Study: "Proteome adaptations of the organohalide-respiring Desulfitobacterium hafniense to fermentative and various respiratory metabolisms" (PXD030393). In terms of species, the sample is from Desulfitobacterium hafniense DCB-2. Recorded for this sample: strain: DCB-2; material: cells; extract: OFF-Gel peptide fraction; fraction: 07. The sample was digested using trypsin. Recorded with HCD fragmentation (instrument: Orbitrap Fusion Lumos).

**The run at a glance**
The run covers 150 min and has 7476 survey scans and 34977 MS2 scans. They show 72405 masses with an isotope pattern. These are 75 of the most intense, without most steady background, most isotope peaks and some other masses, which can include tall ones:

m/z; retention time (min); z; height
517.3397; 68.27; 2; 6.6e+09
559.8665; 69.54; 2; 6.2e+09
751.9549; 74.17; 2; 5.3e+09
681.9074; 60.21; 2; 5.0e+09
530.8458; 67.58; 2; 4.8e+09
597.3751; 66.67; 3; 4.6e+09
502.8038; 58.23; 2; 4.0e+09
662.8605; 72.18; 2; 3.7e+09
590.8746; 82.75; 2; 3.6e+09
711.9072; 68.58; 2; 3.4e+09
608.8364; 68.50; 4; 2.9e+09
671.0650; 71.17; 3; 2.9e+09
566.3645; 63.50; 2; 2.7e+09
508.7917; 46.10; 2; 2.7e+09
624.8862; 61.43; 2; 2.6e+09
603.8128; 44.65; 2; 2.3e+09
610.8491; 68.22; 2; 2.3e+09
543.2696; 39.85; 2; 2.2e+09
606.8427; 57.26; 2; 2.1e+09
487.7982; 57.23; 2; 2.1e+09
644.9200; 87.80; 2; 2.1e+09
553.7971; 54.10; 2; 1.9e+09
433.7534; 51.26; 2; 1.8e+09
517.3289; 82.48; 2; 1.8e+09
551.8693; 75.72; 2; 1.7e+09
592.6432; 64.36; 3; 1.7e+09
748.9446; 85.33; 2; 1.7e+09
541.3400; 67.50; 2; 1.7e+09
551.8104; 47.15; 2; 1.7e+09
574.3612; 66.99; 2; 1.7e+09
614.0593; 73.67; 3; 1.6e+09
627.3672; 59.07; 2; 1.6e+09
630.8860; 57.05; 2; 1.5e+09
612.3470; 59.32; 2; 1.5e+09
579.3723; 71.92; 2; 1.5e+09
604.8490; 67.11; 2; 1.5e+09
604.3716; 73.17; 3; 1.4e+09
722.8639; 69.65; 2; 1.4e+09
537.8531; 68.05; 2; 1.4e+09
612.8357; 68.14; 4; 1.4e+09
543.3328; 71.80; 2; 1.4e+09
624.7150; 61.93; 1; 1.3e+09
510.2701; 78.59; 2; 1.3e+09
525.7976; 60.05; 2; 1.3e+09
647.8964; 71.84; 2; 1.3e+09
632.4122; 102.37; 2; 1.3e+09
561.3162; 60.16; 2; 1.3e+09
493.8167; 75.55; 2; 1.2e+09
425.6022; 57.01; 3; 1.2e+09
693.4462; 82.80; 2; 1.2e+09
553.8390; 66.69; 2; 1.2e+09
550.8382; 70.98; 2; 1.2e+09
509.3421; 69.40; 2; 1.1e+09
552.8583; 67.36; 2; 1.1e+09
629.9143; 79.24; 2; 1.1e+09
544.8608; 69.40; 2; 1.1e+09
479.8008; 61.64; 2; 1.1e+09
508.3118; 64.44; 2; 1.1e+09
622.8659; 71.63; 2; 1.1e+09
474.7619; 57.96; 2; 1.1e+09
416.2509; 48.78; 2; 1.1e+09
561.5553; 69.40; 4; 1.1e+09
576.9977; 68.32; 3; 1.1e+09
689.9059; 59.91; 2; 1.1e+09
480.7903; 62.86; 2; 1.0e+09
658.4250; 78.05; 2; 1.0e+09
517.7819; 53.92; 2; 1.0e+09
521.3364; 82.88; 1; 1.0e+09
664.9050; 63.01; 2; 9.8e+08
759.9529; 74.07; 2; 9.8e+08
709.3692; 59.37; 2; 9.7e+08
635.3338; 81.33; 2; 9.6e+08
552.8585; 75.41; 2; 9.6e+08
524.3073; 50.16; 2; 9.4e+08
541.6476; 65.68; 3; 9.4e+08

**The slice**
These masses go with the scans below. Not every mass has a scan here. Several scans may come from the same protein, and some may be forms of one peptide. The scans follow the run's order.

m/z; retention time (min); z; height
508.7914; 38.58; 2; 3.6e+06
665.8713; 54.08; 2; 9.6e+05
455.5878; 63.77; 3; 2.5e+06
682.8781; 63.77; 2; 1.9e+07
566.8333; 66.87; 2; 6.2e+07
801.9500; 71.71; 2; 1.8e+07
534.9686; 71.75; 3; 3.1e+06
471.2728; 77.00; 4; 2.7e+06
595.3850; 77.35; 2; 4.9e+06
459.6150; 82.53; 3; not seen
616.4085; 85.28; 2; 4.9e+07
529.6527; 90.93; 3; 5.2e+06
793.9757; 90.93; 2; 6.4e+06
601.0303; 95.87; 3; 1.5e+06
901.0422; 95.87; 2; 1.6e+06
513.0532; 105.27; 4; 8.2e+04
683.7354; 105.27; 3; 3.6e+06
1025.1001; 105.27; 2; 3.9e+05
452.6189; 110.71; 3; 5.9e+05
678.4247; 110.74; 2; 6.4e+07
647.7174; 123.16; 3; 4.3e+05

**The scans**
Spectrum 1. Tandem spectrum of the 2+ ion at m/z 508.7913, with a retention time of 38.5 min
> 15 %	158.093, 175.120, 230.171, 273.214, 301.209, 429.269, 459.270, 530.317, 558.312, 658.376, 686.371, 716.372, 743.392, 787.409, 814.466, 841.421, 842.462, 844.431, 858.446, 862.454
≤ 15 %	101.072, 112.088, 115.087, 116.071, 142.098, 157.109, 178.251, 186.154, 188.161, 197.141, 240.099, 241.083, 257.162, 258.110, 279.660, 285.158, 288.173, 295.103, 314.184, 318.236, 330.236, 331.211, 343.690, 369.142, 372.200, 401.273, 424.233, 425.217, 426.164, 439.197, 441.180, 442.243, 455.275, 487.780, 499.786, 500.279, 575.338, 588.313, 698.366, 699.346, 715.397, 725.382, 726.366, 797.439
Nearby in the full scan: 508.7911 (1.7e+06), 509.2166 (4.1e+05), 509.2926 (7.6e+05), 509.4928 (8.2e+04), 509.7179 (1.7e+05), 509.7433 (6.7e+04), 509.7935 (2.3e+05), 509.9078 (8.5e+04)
Putative peptide: (tmt)-AQEQGVR, near certain
What each peak is: 101.07 -> immonium Q, 112.09 -> immonium R-NH3, 157.11 -> y1-H2O, 158.09 -> y1-NH3, 175.12 -> y1, 230.17 -> intact tag, 240.10 -> internal QE-H2O, 257.16 -> y2-NH3, 258.11 -> internal QE, 273.21 -> a1, 285.16 -> internal QGV, 301.21 -> b1, 314.18 -> y3-NH3, 331.21 -> y3, 401.27 -> a2, 429.27 -> b2, 442.24 -> y4-NH3, 459.27 -> y4, 499.79 -> prec-H2O^2+, 500.28 -> prec-NH3^2+, 530.32 -> a3, 558.31 -> b3, 588.31 -> y5, 658.38 -> a4, 686.37 -> b4, 698.37 -> y6-H2O, 699.35 -> y6-NH3, 715.40 -> a5, 716.37 -> y6, 725.38 -> b5-H2O, 726.37 -> b5-NH3, 743.39 -> b5, 814.47 -> a6, 842.46 -> b6

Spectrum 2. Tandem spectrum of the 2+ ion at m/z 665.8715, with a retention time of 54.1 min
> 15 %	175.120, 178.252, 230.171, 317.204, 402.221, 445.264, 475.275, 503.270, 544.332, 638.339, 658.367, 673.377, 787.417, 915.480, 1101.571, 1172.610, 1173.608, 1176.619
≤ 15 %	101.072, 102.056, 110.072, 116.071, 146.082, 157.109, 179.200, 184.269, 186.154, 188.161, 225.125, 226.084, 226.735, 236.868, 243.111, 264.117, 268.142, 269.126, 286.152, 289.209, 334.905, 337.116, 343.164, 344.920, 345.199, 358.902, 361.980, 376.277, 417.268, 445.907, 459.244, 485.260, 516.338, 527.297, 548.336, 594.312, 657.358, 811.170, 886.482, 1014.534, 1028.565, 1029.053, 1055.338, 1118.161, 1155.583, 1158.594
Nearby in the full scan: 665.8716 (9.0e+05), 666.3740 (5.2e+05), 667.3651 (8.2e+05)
Putative peptide: no confident match

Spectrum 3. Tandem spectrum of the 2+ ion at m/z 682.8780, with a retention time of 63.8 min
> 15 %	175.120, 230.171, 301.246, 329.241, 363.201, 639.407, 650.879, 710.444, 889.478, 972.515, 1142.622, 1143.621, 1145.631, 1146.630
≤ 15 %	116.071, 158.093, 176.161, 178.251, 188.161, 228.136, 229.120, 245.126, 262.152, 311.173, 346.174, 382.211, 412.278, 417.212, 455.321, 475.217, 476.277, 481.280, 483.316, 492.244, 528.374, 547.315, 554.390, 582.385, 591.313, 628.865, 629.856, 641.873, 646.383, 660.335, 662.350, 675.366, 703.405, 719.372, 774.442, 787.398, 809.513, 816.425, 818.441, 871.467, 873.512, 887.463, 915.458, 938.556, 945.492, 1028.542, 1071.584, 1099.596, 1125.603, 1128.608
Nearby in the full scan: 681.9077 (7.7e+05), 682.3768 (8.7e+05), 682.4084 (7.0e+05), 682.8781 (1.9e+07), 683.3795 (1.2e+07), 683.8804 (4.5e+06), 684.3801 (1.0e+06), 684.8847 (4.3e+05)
Putative peptide: (tmt)-VM(ox)AVGAVETSR, near certain
What each peak is: 158.09 -> y1-NH3, 175.12 -> y1, 228.14 -> internal AVG, 230.17 -> intact tag, 245.13 -> y2-NH3, 262.15 -> y2, 301.25 -> a1, 329.24 -> b1, 346.17 -> y3-NH3, 363.20 -> y3, 412.28 -> b2-CH4SO, 475.22 -> y4-NH3, 476.28 -> b2, 483.32 -> b3-CH4SO, 492.24 -> y4, 547.32 -> b3, 582.39 -> b4-CH4SO, 591.31 -> y5, 639.41 -> b5-CH4SO, 646.38 -> b4, 650.88 -> prec-CH4SO^2+, 662.35 -> y6, 703.41 -> b5, 710.44 -> b6-CH4SO, 719.37 -> y7, 774.44 -> b6, 809.51 -> b7-CH4SO, 818.44 -> y8, 871.47 -> y9-H2O, 873.51 -> b7, 889.48 -> y9, 938.56 -> b8-CH4SO, 972.52 -> y10-CH4SO

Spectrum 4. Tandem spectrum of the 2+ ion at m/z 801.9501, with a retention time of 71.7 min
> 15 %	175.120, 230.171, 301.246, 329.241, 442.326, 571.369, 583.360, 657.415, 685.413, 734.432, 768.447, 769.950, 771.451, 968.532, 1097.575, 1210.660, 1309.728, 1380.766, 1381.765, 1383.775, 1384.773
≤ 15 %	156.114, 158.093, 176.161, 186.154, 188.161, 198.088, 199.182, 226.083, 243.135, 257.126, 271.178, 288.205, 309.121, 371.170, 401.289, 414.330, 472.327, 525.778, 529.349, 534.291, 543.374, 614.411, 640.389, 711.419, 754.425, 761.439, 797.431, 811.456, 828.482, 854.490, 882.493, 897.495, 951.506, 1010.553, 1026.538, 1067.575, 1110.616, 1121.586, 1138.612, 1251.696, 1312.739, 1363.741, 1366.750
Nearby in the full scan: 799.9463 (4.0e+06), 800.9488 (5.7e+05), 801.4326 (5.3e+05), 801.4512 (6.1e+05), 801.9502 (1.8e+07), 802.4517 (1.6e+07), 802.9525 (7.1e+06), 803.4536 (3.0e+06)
Putative peptide: (tmt)-VIENM(ox)NQGAIIR, near certain
What each peak is: 158.09 -> y1-NH3, 175.12 -> y1, 230.17 -> intact tag, 257.13 -> internal QGA, 271.18 -> y2-NH3, 288.21 -> y2, 301.25 -> a1, 329.24 -> b1, 371.17 -> internal NQGA, 401.29 -> y3, 414.33 -> a2, 442.33 -> b2, 472.33 -> y4, 529.35 -> y5, 543.37 -> a3, 571.37 -> b3, 657.42 -> y6, 685.41 -> b4, 754.43 -> y7-NH3, 768.45 -> b5-CH4SO, 769.95 -> prec-CH4SO^2+, 771.45 -> y7, 854.49 -> y8-CH4SO, 882.49 -> b6-CH4SO, 968.53 -> y9-CH4SO, 1010.55 -> b7-CH4SO, 1067.58 -> b8-CH4SO, 1097.58 -> y10-CH4SO, 1138.61 -> b9-CH4SO, 1210.66 -> y11-CH4SO, 1251.70 -> b10-CH4SO

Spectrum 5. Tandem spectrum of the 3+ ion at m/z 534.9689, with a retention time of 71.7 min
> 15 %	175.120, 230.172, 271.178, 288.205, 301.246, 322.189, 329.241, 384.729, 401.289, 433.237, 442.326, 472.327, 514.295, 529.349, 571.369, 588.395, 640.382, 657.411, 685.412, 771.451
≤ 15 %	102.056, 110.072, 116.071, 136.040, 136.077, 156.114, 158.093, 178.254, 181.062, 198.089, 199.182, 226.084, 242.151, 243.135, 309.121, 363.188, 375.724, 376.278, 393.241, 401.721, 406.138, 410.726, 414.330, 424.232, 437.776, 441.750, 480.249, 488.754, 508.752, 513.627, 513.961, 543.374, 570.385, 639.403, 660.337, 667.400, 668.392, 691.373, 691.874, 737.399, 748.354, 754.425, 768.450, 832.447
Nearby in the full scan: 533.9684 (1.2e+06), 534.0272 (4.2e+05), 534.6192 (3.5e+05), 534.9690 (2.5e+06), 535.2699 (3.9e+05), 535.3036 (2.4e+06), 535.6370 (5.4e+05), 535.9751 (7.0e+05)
Same neutral mass as scan 4, in a different charge state and at about the same time. Shared peaks include scan 4's b4, y1, y2, y3, y4, y5, y6 and y7.
Putative peptide: (tmt)-VIENM(ox)NQGAIIR, near certain
What each peak is: 102.06 -> immonium E, 158.09 -> y1-NH3, 175.12 -> y1, 230.17 -> intact tag, 242.15 -> internal GAI, 243.14 -> internal IE, 271.18 -> y2-NH3, 288.21 -> y2, 301.25 -> a1, 329.24 -> b1, 401.29 -> y3, 414.33 -> a2, 442.33 -> b2, 472.33 -> y4, 529.35 -> y5, 543.37 -> a3, 571.37 -> b3, 640.38 -> y6-NH3, 657.41 -> y6, 667.40 -> b4-H2O, 668.39 -> b4-NH3, 685.41 -> b4, 754.43 -> y7-NH3, 768.45 -> b5-CH4SO, 771.45 -> y7, 832.45 -> b5

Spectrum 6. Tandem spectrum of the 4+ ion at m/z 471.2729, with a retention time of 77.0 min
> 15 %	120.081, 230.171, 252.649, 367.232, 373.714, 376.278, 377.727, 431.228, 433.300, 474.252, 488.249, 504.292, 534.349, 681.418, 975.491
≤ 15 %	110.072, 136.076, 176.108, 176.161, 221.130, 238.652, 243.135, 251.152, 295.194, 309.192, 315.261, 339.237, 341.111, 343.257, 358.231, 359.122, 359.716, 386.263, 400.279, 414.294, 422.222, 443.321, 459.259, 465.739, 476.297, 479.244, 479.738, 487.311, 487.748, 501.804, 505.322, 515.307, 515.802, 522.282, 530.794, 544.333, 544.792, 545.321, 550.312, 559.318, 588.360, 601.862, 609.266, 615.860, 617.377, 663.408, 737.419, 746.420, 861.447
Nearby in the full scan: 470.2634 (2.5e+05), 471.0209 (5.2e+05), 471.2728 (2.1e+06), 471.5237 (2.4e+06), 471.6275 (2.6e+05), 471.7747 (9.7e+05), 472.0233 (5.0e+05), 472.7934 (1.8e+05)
Putative peptide: (tmt)-HHLEDNILFTGK(tmt), near certain
What each peak is: 110.07 -> immonium H, 120.08 -> immonium F, 230.17 -> intact tag, 243.14 -> internal LE, 251.15 -> internal HL, 252.65 -> b2^2+, 309.19 -> b3^2+, 339.24 -> a1, 341.11 -> internal EDN-H2O, 359.12 -> internal EDN, 367.23 -> b1, 373.71 -> b4^2+, 376.28 -> y1, 422.22 -> b5-H2O^2+, 431.23 -> b5^2+, 433.30 -> y2, 476.30 -> a2, 479.24 -> b6-H2O^2+, 479.74 -> b6-NH3^2+, 488.25 -> b6^2+, 504.29 -> b2, 534.35 -> y3, 544.79 -> b7^2+, 617.38 -> b3, 663.41 -> y4-H2O, 681.42 -> y4, 746.42 -> b4, 861.45 -> b5, 975.49 -> b6

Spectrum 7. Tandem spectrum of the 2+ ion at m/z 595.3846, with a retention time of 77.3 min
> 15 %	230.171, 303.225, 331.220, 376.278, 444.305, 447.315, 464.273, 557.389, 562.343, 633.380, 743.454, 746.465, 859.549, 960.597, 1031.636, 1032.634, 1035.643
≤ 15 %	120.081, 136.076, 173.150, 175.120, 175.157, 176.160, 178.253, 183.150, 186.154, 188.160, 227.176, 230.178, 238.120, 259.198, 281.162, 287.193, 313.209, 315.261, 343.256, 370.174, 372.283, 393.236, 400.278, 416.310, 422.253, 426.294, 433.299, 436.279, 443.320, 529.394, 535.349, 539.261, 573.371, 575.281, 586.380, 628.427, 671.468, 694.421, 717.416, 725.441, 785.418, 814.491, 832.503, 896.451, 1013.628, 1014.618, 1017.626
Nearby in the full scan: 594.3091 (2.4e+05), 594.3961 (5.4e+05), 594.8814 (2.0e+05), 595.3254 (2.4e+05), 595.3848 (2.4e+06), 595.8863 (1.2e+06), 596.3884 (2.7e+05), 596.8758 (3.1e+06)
Putative peptide: (tmt)-TLLADAK(tmt), near certain
What each peak is: 227.18 -> internal LL, 230.17 -> intact tag, 303.23 -> a1, 331.22 -> b1, 376.28 -> y1, 416.31 -> a2, 426.29 -> b2-H2O, 444.31 -> b2, 447.32 -> y2, 529.39 -> a3, 557.39 -> b3, 562.34 -> y3, 586.38 -> prec-H2O^2+, 628.43 -> b4, 633.38 -> y4, 725.44 -> b5-H2O, 743.45 -> b5, 746.47 -> y5, 814.49 -> b6, 859.55 -> y6

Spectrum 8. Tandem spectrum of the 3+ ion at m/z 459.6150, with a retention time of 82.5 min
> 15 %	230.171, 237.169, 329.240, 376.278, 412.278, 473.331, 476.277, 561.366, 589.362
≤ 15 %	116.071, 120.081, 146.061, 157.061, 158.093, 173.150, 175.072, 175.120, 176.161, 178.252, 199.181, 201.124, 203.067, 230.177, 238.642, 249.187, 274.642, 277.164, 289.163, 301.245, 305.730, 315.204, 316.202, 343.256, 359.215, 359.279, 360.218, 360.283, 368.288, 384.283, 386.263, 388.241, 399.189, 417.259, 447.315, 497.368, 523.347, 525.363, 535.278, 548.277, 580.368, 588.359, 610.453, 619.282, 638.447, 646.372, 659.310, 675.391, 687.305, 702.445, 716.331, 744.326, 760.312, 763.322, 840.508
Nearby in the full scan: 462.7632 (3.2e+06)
Putative peptide: (tmt)-VM(ox)LISDPK(tmt), near certain
What each peak is: 175.07 -> internal SD-CO, 201.12 -> internal IS, 203.07 -> internal SD, 230.17 -> intact tag, 237.17 -> y2^2+, 301.25 -> a1, 329.24 -> b1, 376.28 -> y1, 412.28 -> b2-CH4SO, 473.33 -> y2, 476.28 -> b2, 525.36 -> b3-CH4SO, 561.37 -> a3, 588.36 -> y3, 589.36 -> b3, 638.45 -> b4-CH4SO, 675.39 -> y4, 702.45 -> b4, 840.51 -> b6-CH4SO

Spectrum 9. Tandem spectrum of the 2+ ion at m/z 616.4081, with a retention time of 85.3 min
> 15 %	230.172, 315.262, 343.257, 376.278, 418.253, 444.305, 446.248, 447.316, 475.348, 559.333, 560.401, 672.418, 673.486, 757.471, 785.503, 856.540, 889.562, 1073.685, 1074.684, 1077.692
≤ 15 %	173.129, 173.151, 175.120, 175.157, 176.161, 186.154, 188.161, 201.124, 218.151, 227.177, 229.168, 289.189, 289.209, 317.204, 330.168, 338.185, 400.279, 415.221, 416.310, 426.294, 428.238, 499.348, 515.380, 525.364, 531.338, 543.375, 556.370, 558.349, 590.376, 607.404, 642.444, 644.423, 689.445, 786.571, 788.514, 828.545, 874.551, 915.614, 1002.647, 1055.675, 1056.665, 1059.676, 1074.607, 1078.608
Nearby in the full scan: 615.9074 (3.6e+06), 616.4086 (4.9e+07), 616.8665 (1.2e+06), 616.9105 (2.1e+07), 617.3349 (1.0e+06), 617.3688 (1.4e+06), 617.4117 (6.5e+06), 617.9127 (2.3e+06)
Putative peptide: (tmt)-SEILLAK(tmt), near certain
What each peak is: 227.18 -> internal IL, 230.17 -> intact tag, 289.21 -> a1, 317.20 -> b1, 376.28 -> y1, 418.25 -> a2, 428.24 -> b2-H2O, 446.25 -> b2, 447.32 -> y2, 531.34 -> a3, 543.38 -> y3-NH3, 559.33 -> b3, 560.40 -> y3, 607.40 -> prec-H2O^2+, 644.42 -> a4, 672.42 -> b4, 673.49 -> y4, 785.50 -> b5, 786.57 -> y5, 828.55 -> a6, 856.54 -> b6, 915.61 -> y6

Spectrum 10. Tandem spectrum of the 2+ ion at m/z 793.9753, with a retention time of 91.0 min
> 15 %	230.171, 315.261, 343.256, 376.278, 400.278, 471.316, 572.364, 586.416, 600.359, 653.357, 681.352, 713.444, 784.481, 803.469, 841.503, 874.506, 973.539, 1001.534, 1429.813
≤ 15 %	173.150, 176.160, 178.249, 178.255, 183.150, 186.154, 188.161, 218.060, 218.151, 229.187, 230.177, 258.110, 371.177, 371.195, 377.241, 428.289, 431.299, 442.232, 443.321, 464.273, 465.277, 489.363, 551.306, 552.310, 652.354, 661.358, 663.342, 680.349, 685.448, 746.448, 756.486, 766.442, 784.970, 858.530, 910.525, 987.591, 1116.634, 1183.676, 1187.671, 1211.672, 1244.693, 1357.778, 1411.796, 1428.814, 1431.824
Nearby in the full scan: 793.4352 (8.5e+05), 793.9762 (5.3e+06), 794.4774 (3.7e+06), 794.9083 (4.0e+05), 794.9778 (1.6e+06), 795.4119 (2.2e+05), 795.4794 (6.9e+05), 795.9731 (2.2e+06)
Putative peptide: (tmt)-LGAELAGC(cam)PLK(tmt), near certain
What each peak is: 218.06 -> internal GC(cam), 230.17 -> intact tag, 258.11 -> internal GAE, 315.26 -> a1, 343.26 -> b1, 371.18 -> internal C(cam)PL, 371.20 -> internal GAEL, 376.28 -> y1, 400.28 -> b2, 443.32 -> a3, 471.32 -> b3, 489.36 -> y2, 572.36 -> a4, 586.42 -> y3, 600.36 -> b4, 685.45 -> a5, 713.44 -> b5, 746.45 -> y4, 756.49 -> a6, 784.48 -> b6, 784.97 -> prec-H2O^2+, 803.47 -> y5, 841.50 -> b7, 874.51 -> y6, 973.54 -> a8, 987.59 -> y7, 1001.53 -> b8, 1116.63 -> y8, 1183.68 -> a10, 1187.67 -> y9, 1211.67 -> b10, 1244.69 -> y10

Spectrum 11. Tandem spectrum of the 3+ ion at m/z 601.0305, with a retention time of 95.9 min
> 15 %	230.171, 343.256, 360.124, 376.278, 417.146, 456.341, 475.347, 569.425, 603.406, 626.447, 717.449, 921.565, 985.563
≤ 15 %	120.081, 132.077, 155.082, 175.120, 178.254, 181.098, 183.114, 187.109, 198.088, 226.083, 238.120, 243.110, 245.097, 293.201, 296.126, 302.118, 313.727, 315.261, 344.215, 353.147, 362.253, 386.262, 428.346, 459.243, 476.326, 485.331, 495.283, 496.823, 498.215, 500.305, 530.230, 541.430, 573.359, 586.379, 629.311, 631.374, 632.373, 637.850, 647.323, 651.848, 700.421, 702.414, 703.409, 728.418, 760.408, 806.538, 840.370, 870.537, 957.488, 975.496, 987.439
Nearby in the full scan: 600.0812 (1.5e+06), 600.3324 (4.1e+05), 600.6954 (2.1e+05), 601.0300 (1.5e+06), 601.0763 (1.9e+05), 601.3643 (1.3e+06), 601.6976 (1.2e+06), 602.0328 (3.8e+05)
Putative peptide: (tmt)-LIIGPM(ox)DVNQVK(tmt), near certain
What each peak is: 155.08 -> internal GP, 230.17 -> intact tag, 243.11 -> internal NQ, 245.10 -> internal PM(ox), 302.12 -> internal GPM(ox), 315.26 -> a1, 343.26 -> b1, 360.12 -> internal PM(ox)D, 376.28 -> y1, 417.15 -> internal GPM(ox)D, 428.35 -> a2, 456.34 -> b2, 475.35 -> y2, 541.43 -> a3, 569.43 -> b3, 586.38 -> y3-NH3, 603.41 -> y3, 626.45 -> b4, 700.42 -> y4-NH3, 717.45 -> y4, 806.54 -> b6-CH4SO, 870.54 -> b6, 921.57 -> b7-CH4SO, 985.56 -> b7

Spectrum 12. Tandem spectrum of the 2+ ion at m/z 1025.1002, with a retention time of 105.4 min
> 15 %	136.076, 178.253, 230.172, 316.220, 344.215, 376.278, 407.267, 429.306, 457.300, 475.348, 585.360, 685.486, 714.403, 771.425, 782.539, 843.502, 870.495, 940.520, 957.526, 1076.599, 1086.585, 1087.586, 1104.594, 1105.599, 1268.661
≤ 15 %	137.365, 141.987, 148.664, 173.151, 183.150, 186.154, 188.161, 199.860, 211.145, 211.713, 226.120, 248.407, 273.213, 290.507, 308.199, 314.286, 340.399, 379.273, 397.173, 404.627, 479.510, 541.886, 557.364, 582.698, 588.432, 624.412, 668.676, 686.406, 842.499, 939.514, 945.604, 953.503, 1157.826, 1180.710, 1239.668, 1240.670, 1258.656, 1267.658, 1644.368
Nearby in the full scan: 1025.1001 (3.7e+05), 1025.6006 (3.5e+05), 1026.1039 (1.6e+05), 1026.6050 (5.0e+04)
Putative peptide: (tmt)-NIQEGVSFYPPLVK(tmt), near certain
What each peak is: 136.08 -> immonium Y, 183.15 -> internal PL-CO, 211.15 -> internal PL, 230.17 -> intact tag, 308.20 -> internal PPL, 316.22 -> a1, 344.22 -> b1, 376.28 -> y1, 407.27 -> internal PPLV, 429.31 -> a2, 457.30 -> b2, 475.35 -> y2, 557.36 -> a3, 585.36 -> b3, 588.43 -> y3, 685.49 -> y4, 686.41 -> a4, 714.40 -> b4, 771.43 -> b5, 782.54 -> y5, 842.50 -> a6, 870.50 -> b6, 939.51 -> b7-H2O, 945.60 -> y6, 957.53 -> b7, 1076.60 -> a8, 1086.59 -> b8-H2O, 1087.59 -> b8-H2O M+1, 1104.59 -> b8, 1105.60 -> b8 M+1, 1239.67 -> a9, 1240.67 -> a9 M+1, 1267.66 -> b9

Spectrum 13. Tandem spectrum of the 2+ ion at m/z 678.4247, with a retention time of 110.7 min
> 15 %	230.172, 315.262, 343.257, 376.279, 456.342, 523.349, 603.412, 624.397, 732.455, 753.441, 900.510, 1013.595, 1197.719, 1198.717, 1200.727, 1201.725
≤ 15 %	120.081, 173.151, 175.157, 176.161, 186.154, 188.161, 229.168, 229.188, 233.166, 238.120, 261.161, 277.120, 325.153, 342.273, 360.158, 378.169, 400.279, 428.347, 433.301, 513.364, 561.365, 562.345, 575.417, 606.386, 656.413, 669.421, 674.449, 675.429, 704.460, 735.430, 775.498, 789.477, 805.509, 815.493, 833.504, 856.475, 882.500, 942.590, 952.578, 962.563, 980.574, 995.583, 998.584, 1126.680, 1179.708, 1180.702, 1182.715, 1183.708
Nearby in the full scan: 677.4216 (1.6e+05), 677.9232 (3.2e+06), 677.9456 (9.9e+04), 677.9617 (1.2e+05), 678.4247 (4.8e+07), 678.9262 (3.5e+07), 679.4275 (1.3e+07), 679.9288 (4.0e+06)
Putative peptide: (tmt)-LLFETFK(tmt), near certain
What each peak is: 120.08 -> immonium F, 230.17 -> intact tag, 233.17 -> internal LF-CO, 261.16 -> internal LF, 277.12 -> internal FE, 315.26 -> a1, 343.26 -> b1, 360.16 -> internal FET-H2O, 376.28 -> y1, 378.17 -> internal FET, 428.35 -> a2, 456.34 -> b2, 523.35 -> y2, 575.42 -> a3, 603.41 -> b3, 606.39 -> y3-H2O, 624.40 -> y3, 669.42 -> prec-H2O^2+, 704.46 -> a4, 732.46 -> b4, 735.43 -> y4-H2O, 753.44 -> y4, 805.51 -> a5, 815.49 -> b5-H2O, 833.50 -> b5, 882.50 -> y5-H2O, 900.51 -> y5, 952.58 -> a6, 962.56 -> b6-H2O, 980.57 -> b6, 995.58 -> y6-H2O, 1013.60 -> y6

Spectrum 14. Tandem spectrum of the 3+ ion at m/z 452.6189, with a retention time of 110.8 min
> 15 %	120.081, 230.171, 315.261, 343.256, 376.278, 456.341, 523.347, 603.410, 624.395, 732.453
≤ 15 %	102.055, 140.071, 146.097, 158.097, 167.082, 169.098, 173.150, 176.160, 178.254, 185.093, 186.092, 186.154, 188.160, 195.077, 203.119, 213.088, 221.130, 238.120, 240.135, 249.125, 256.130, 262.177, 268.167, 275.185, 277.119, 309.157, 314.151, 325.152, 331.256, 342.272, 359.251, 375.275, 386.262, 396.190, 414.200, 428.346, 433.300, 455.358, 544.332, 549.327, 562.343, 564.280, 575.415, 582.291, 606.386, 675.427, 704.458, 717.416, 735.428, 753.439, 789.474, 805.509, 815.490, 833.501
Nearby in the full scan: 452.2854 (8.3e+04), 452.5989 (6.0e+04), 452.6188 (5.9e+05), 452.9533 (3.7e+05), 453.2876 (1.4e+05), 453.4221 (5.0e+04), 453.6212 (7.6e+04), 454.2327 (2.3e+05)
Same neutral mass as scan 13, at another charge and at about the same time. Recurring here: that scan's b2, b3, b4, b5, y1, y2, y3 and y4.
Putative peptide: (tmt)-LLFETFK(tmt), near certain
What each peak is: 102.06 -> immonium E, 120.08 -> immonium F, 221.13 -> internal TF-CO, 230.17 -> intact tag, 249.13 -> internal TF, 262.18 -> y2^2+, 277.12 -> internal FE, 315.26 -> a1, 343.26 -> b1, 359.25 -> y1-NH3, 376.28 -> y1, 428.35 -> a2, 456.34 -> b2, 523.35 -> y2, 575.42 -> a3, 603.41 -> b3, 606.39 -> y3-H2O, 624.40 -> y3, 704.46 -> a4, 732.45 -> b4, 735.43 -> y4-H2O, 753.44 -> y4, 805.51 -> a5, 815.49 -> b5-H2O, 833.50 -> b5

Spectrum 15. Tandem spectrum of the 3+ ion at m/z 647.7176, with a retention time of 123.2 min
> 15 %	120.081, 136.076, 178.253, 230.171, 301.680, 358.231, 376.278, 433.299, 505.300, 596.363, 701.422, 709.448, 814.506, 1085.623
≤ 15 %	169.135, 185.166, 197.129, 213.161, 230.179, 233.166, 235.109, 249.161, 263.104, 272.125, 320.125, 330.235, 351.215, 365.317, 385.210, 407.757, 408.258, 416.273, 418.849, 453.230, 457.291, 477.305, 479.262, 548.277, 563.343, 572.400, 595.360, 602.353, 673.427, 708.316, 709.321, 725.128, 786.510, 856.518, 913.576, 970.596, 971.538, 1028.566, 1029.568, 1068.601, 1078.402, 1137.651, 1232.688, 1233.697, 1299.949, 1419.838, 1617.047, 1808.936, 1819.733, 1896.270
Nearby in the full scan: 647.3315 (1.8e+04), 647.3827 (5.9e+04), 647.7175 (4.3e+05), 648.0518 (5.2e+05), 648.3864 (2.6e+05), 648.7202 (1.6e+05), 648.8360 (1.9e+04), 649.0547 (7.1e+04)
Putative peptide: (tmt)-QFPVLVGDFLYGK(tmt), near certain
What each peak is: 120.08 -> immonium F, 136.08 -> immonium Y, 169.14 -> internal PV-CO, 185.17 -> internal VL-CO, 197.13 -> internal PV, 213.16 -> internal VL, 230.17 -> intact tag, 235.11 -> internal DF-CO, 263.10 -> internal DF, 272.13 -> internal VGD, 320.13 -> internal GDF, 330.24 -> a1, 358.23 -> b1, 376.28 -> y1, 385.21 -> internal LVGD, 416.27 -> y2-NH3, 433.30 -> y2, 477.31 -> a2, 505.30 -> b2, 596.36 -> y3, 602.35 -> b3, 673.43 -> a4, 701.42 -> b4, 709.45 -> y4, 786.51 -> a5, 814.51 -> b5, 856.52 -> y5, 913.58 -> b6, 970.60 -> b7, 971.54 -> y6, 1028.57 -> y7, 1068.60 -> b8-NH3, 1085.62 -> b8, 1232.69 -> b9, 1233.70 -> b9 M+1

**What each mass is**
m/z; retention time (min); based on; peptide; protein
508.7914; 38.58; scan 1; (tmt)-AQEQGVR; Stage 0 sporulation protein A homolog (B8FZ84)
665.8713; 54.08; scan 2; unlabelled; -
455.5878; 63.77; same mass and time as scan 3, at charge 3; (tmt)-VM(ox)AVGAVETSR; Phosphodiester glycosidase domain-containing protein (B8FX84)
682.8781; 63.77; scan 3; (tmt)-VM(ox)AVGAVETSR; Phosphodiester glycosidase domain-containing protein (B8FX84)
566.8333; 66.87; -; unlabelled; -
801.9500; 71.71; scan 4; (tmt)-VIENM(ox)NQGAIIR; Polyprenyl synthetase (B8G2N2)
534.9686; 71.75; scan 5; (tmt)-VIENM(ox)NQGAIIR; Polyprenyl synthetase (B8G2N2)
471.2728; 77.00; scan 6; (tmt)-HHLEDNILFTGK(tmt); Glycosyl transferase group 1 (B8FWJ9)
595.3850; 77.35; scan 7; (tmt)-TLLADAK(tmt); Glycosyl transferase group 1 (B8FWJ9)
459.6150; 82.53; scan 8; (tmt)-VM(ox)LISDPK(tmt); Phosphodiester glycosidase domain-containing protein (B8FX84)
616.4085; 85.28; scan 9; (tmt)-SEILLAK(tmt); Glycosyl transferase group 1 (B8FWJ9)
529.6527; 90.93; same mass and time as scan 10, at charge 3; (tmt)-LGAELAGC(cam)PLK(tmt); Polyprenyl synthetase (B8G2N2)
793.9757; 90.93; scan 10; (tmt)-LGAELAGC(cam)PLK(tmt); Polyprenyl synthetase (B8G2N2)
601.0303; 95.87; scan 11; (tmt)-LIIGPM(ox)DVNQVK(tmt); Phosphodiester glycosidase domain-containing protein (B8FX84)
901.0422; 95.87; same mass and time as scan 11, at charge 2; (tmt)-LIIGPM(ox)DVNQVK(tmt); Phosphodiester glycosidase domain-containing protein (B8FX84)
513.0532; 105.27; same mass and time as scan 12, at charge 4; (tmt)-NIQEGVSFYPPLVK(tmt); Phosphodiester glycosidase domain-containing protein (B8FX84)
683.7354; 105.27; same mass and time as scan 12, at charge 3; (tmt)-NIQEGVSFYPPLVK(tmt); Phosphodiester glycosidase domain-containing protein (B8FX84)
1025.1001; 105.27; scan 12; (tmt)-NIQEGVSFYPPLVK(tmt); Phosphodiester glycosidase domain-containing protein (B8FX84)
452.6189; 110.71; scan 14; (tmt)-LLFETFK(tmt); Stage 0 sporulation protein A homolog (B8FZ84)
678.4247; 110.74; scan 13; (tmt)-LLFETFK(tmt); Stage 0 sporulation protein A homolog (B8FZ84)
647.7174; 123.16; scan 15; (tmt)-QFPVLVGDFLYGK(tmt); Polyprenyl synthetase (B8G2N2)

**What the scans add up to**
- Scans 1, 13 and 14: 2 peptides of Stage 0 sporulation protein A homolog (Dhaf_4841, B8FZ84). These scans cover residues 16-22 and 91-97 of its 118 residues.
- Scans 3, 8, 11 and 12: 4 peptides of Phosphodiester glycosidase domain-containing protein (Dhaf_2779, B8FX84). These scans cover residues 42-52, 111-118, 196-207 and 210-223 of its 322 residues.
- Scans 4, 5, 10 and 15: 3 peptides of Polyprenyl synthetase (Dhaf_3364, B8G2N2). These scans cover residues 96-108, 128-139 and 170-180 of its 251 residues.
- Scans 6, 7 and 9: 3 peptides of Glycosyl transferase group 1 (Dhaf_4496, B8FWJ9). These scans cover residues 137-143, 241-252 and 331-337 of its 374 residues.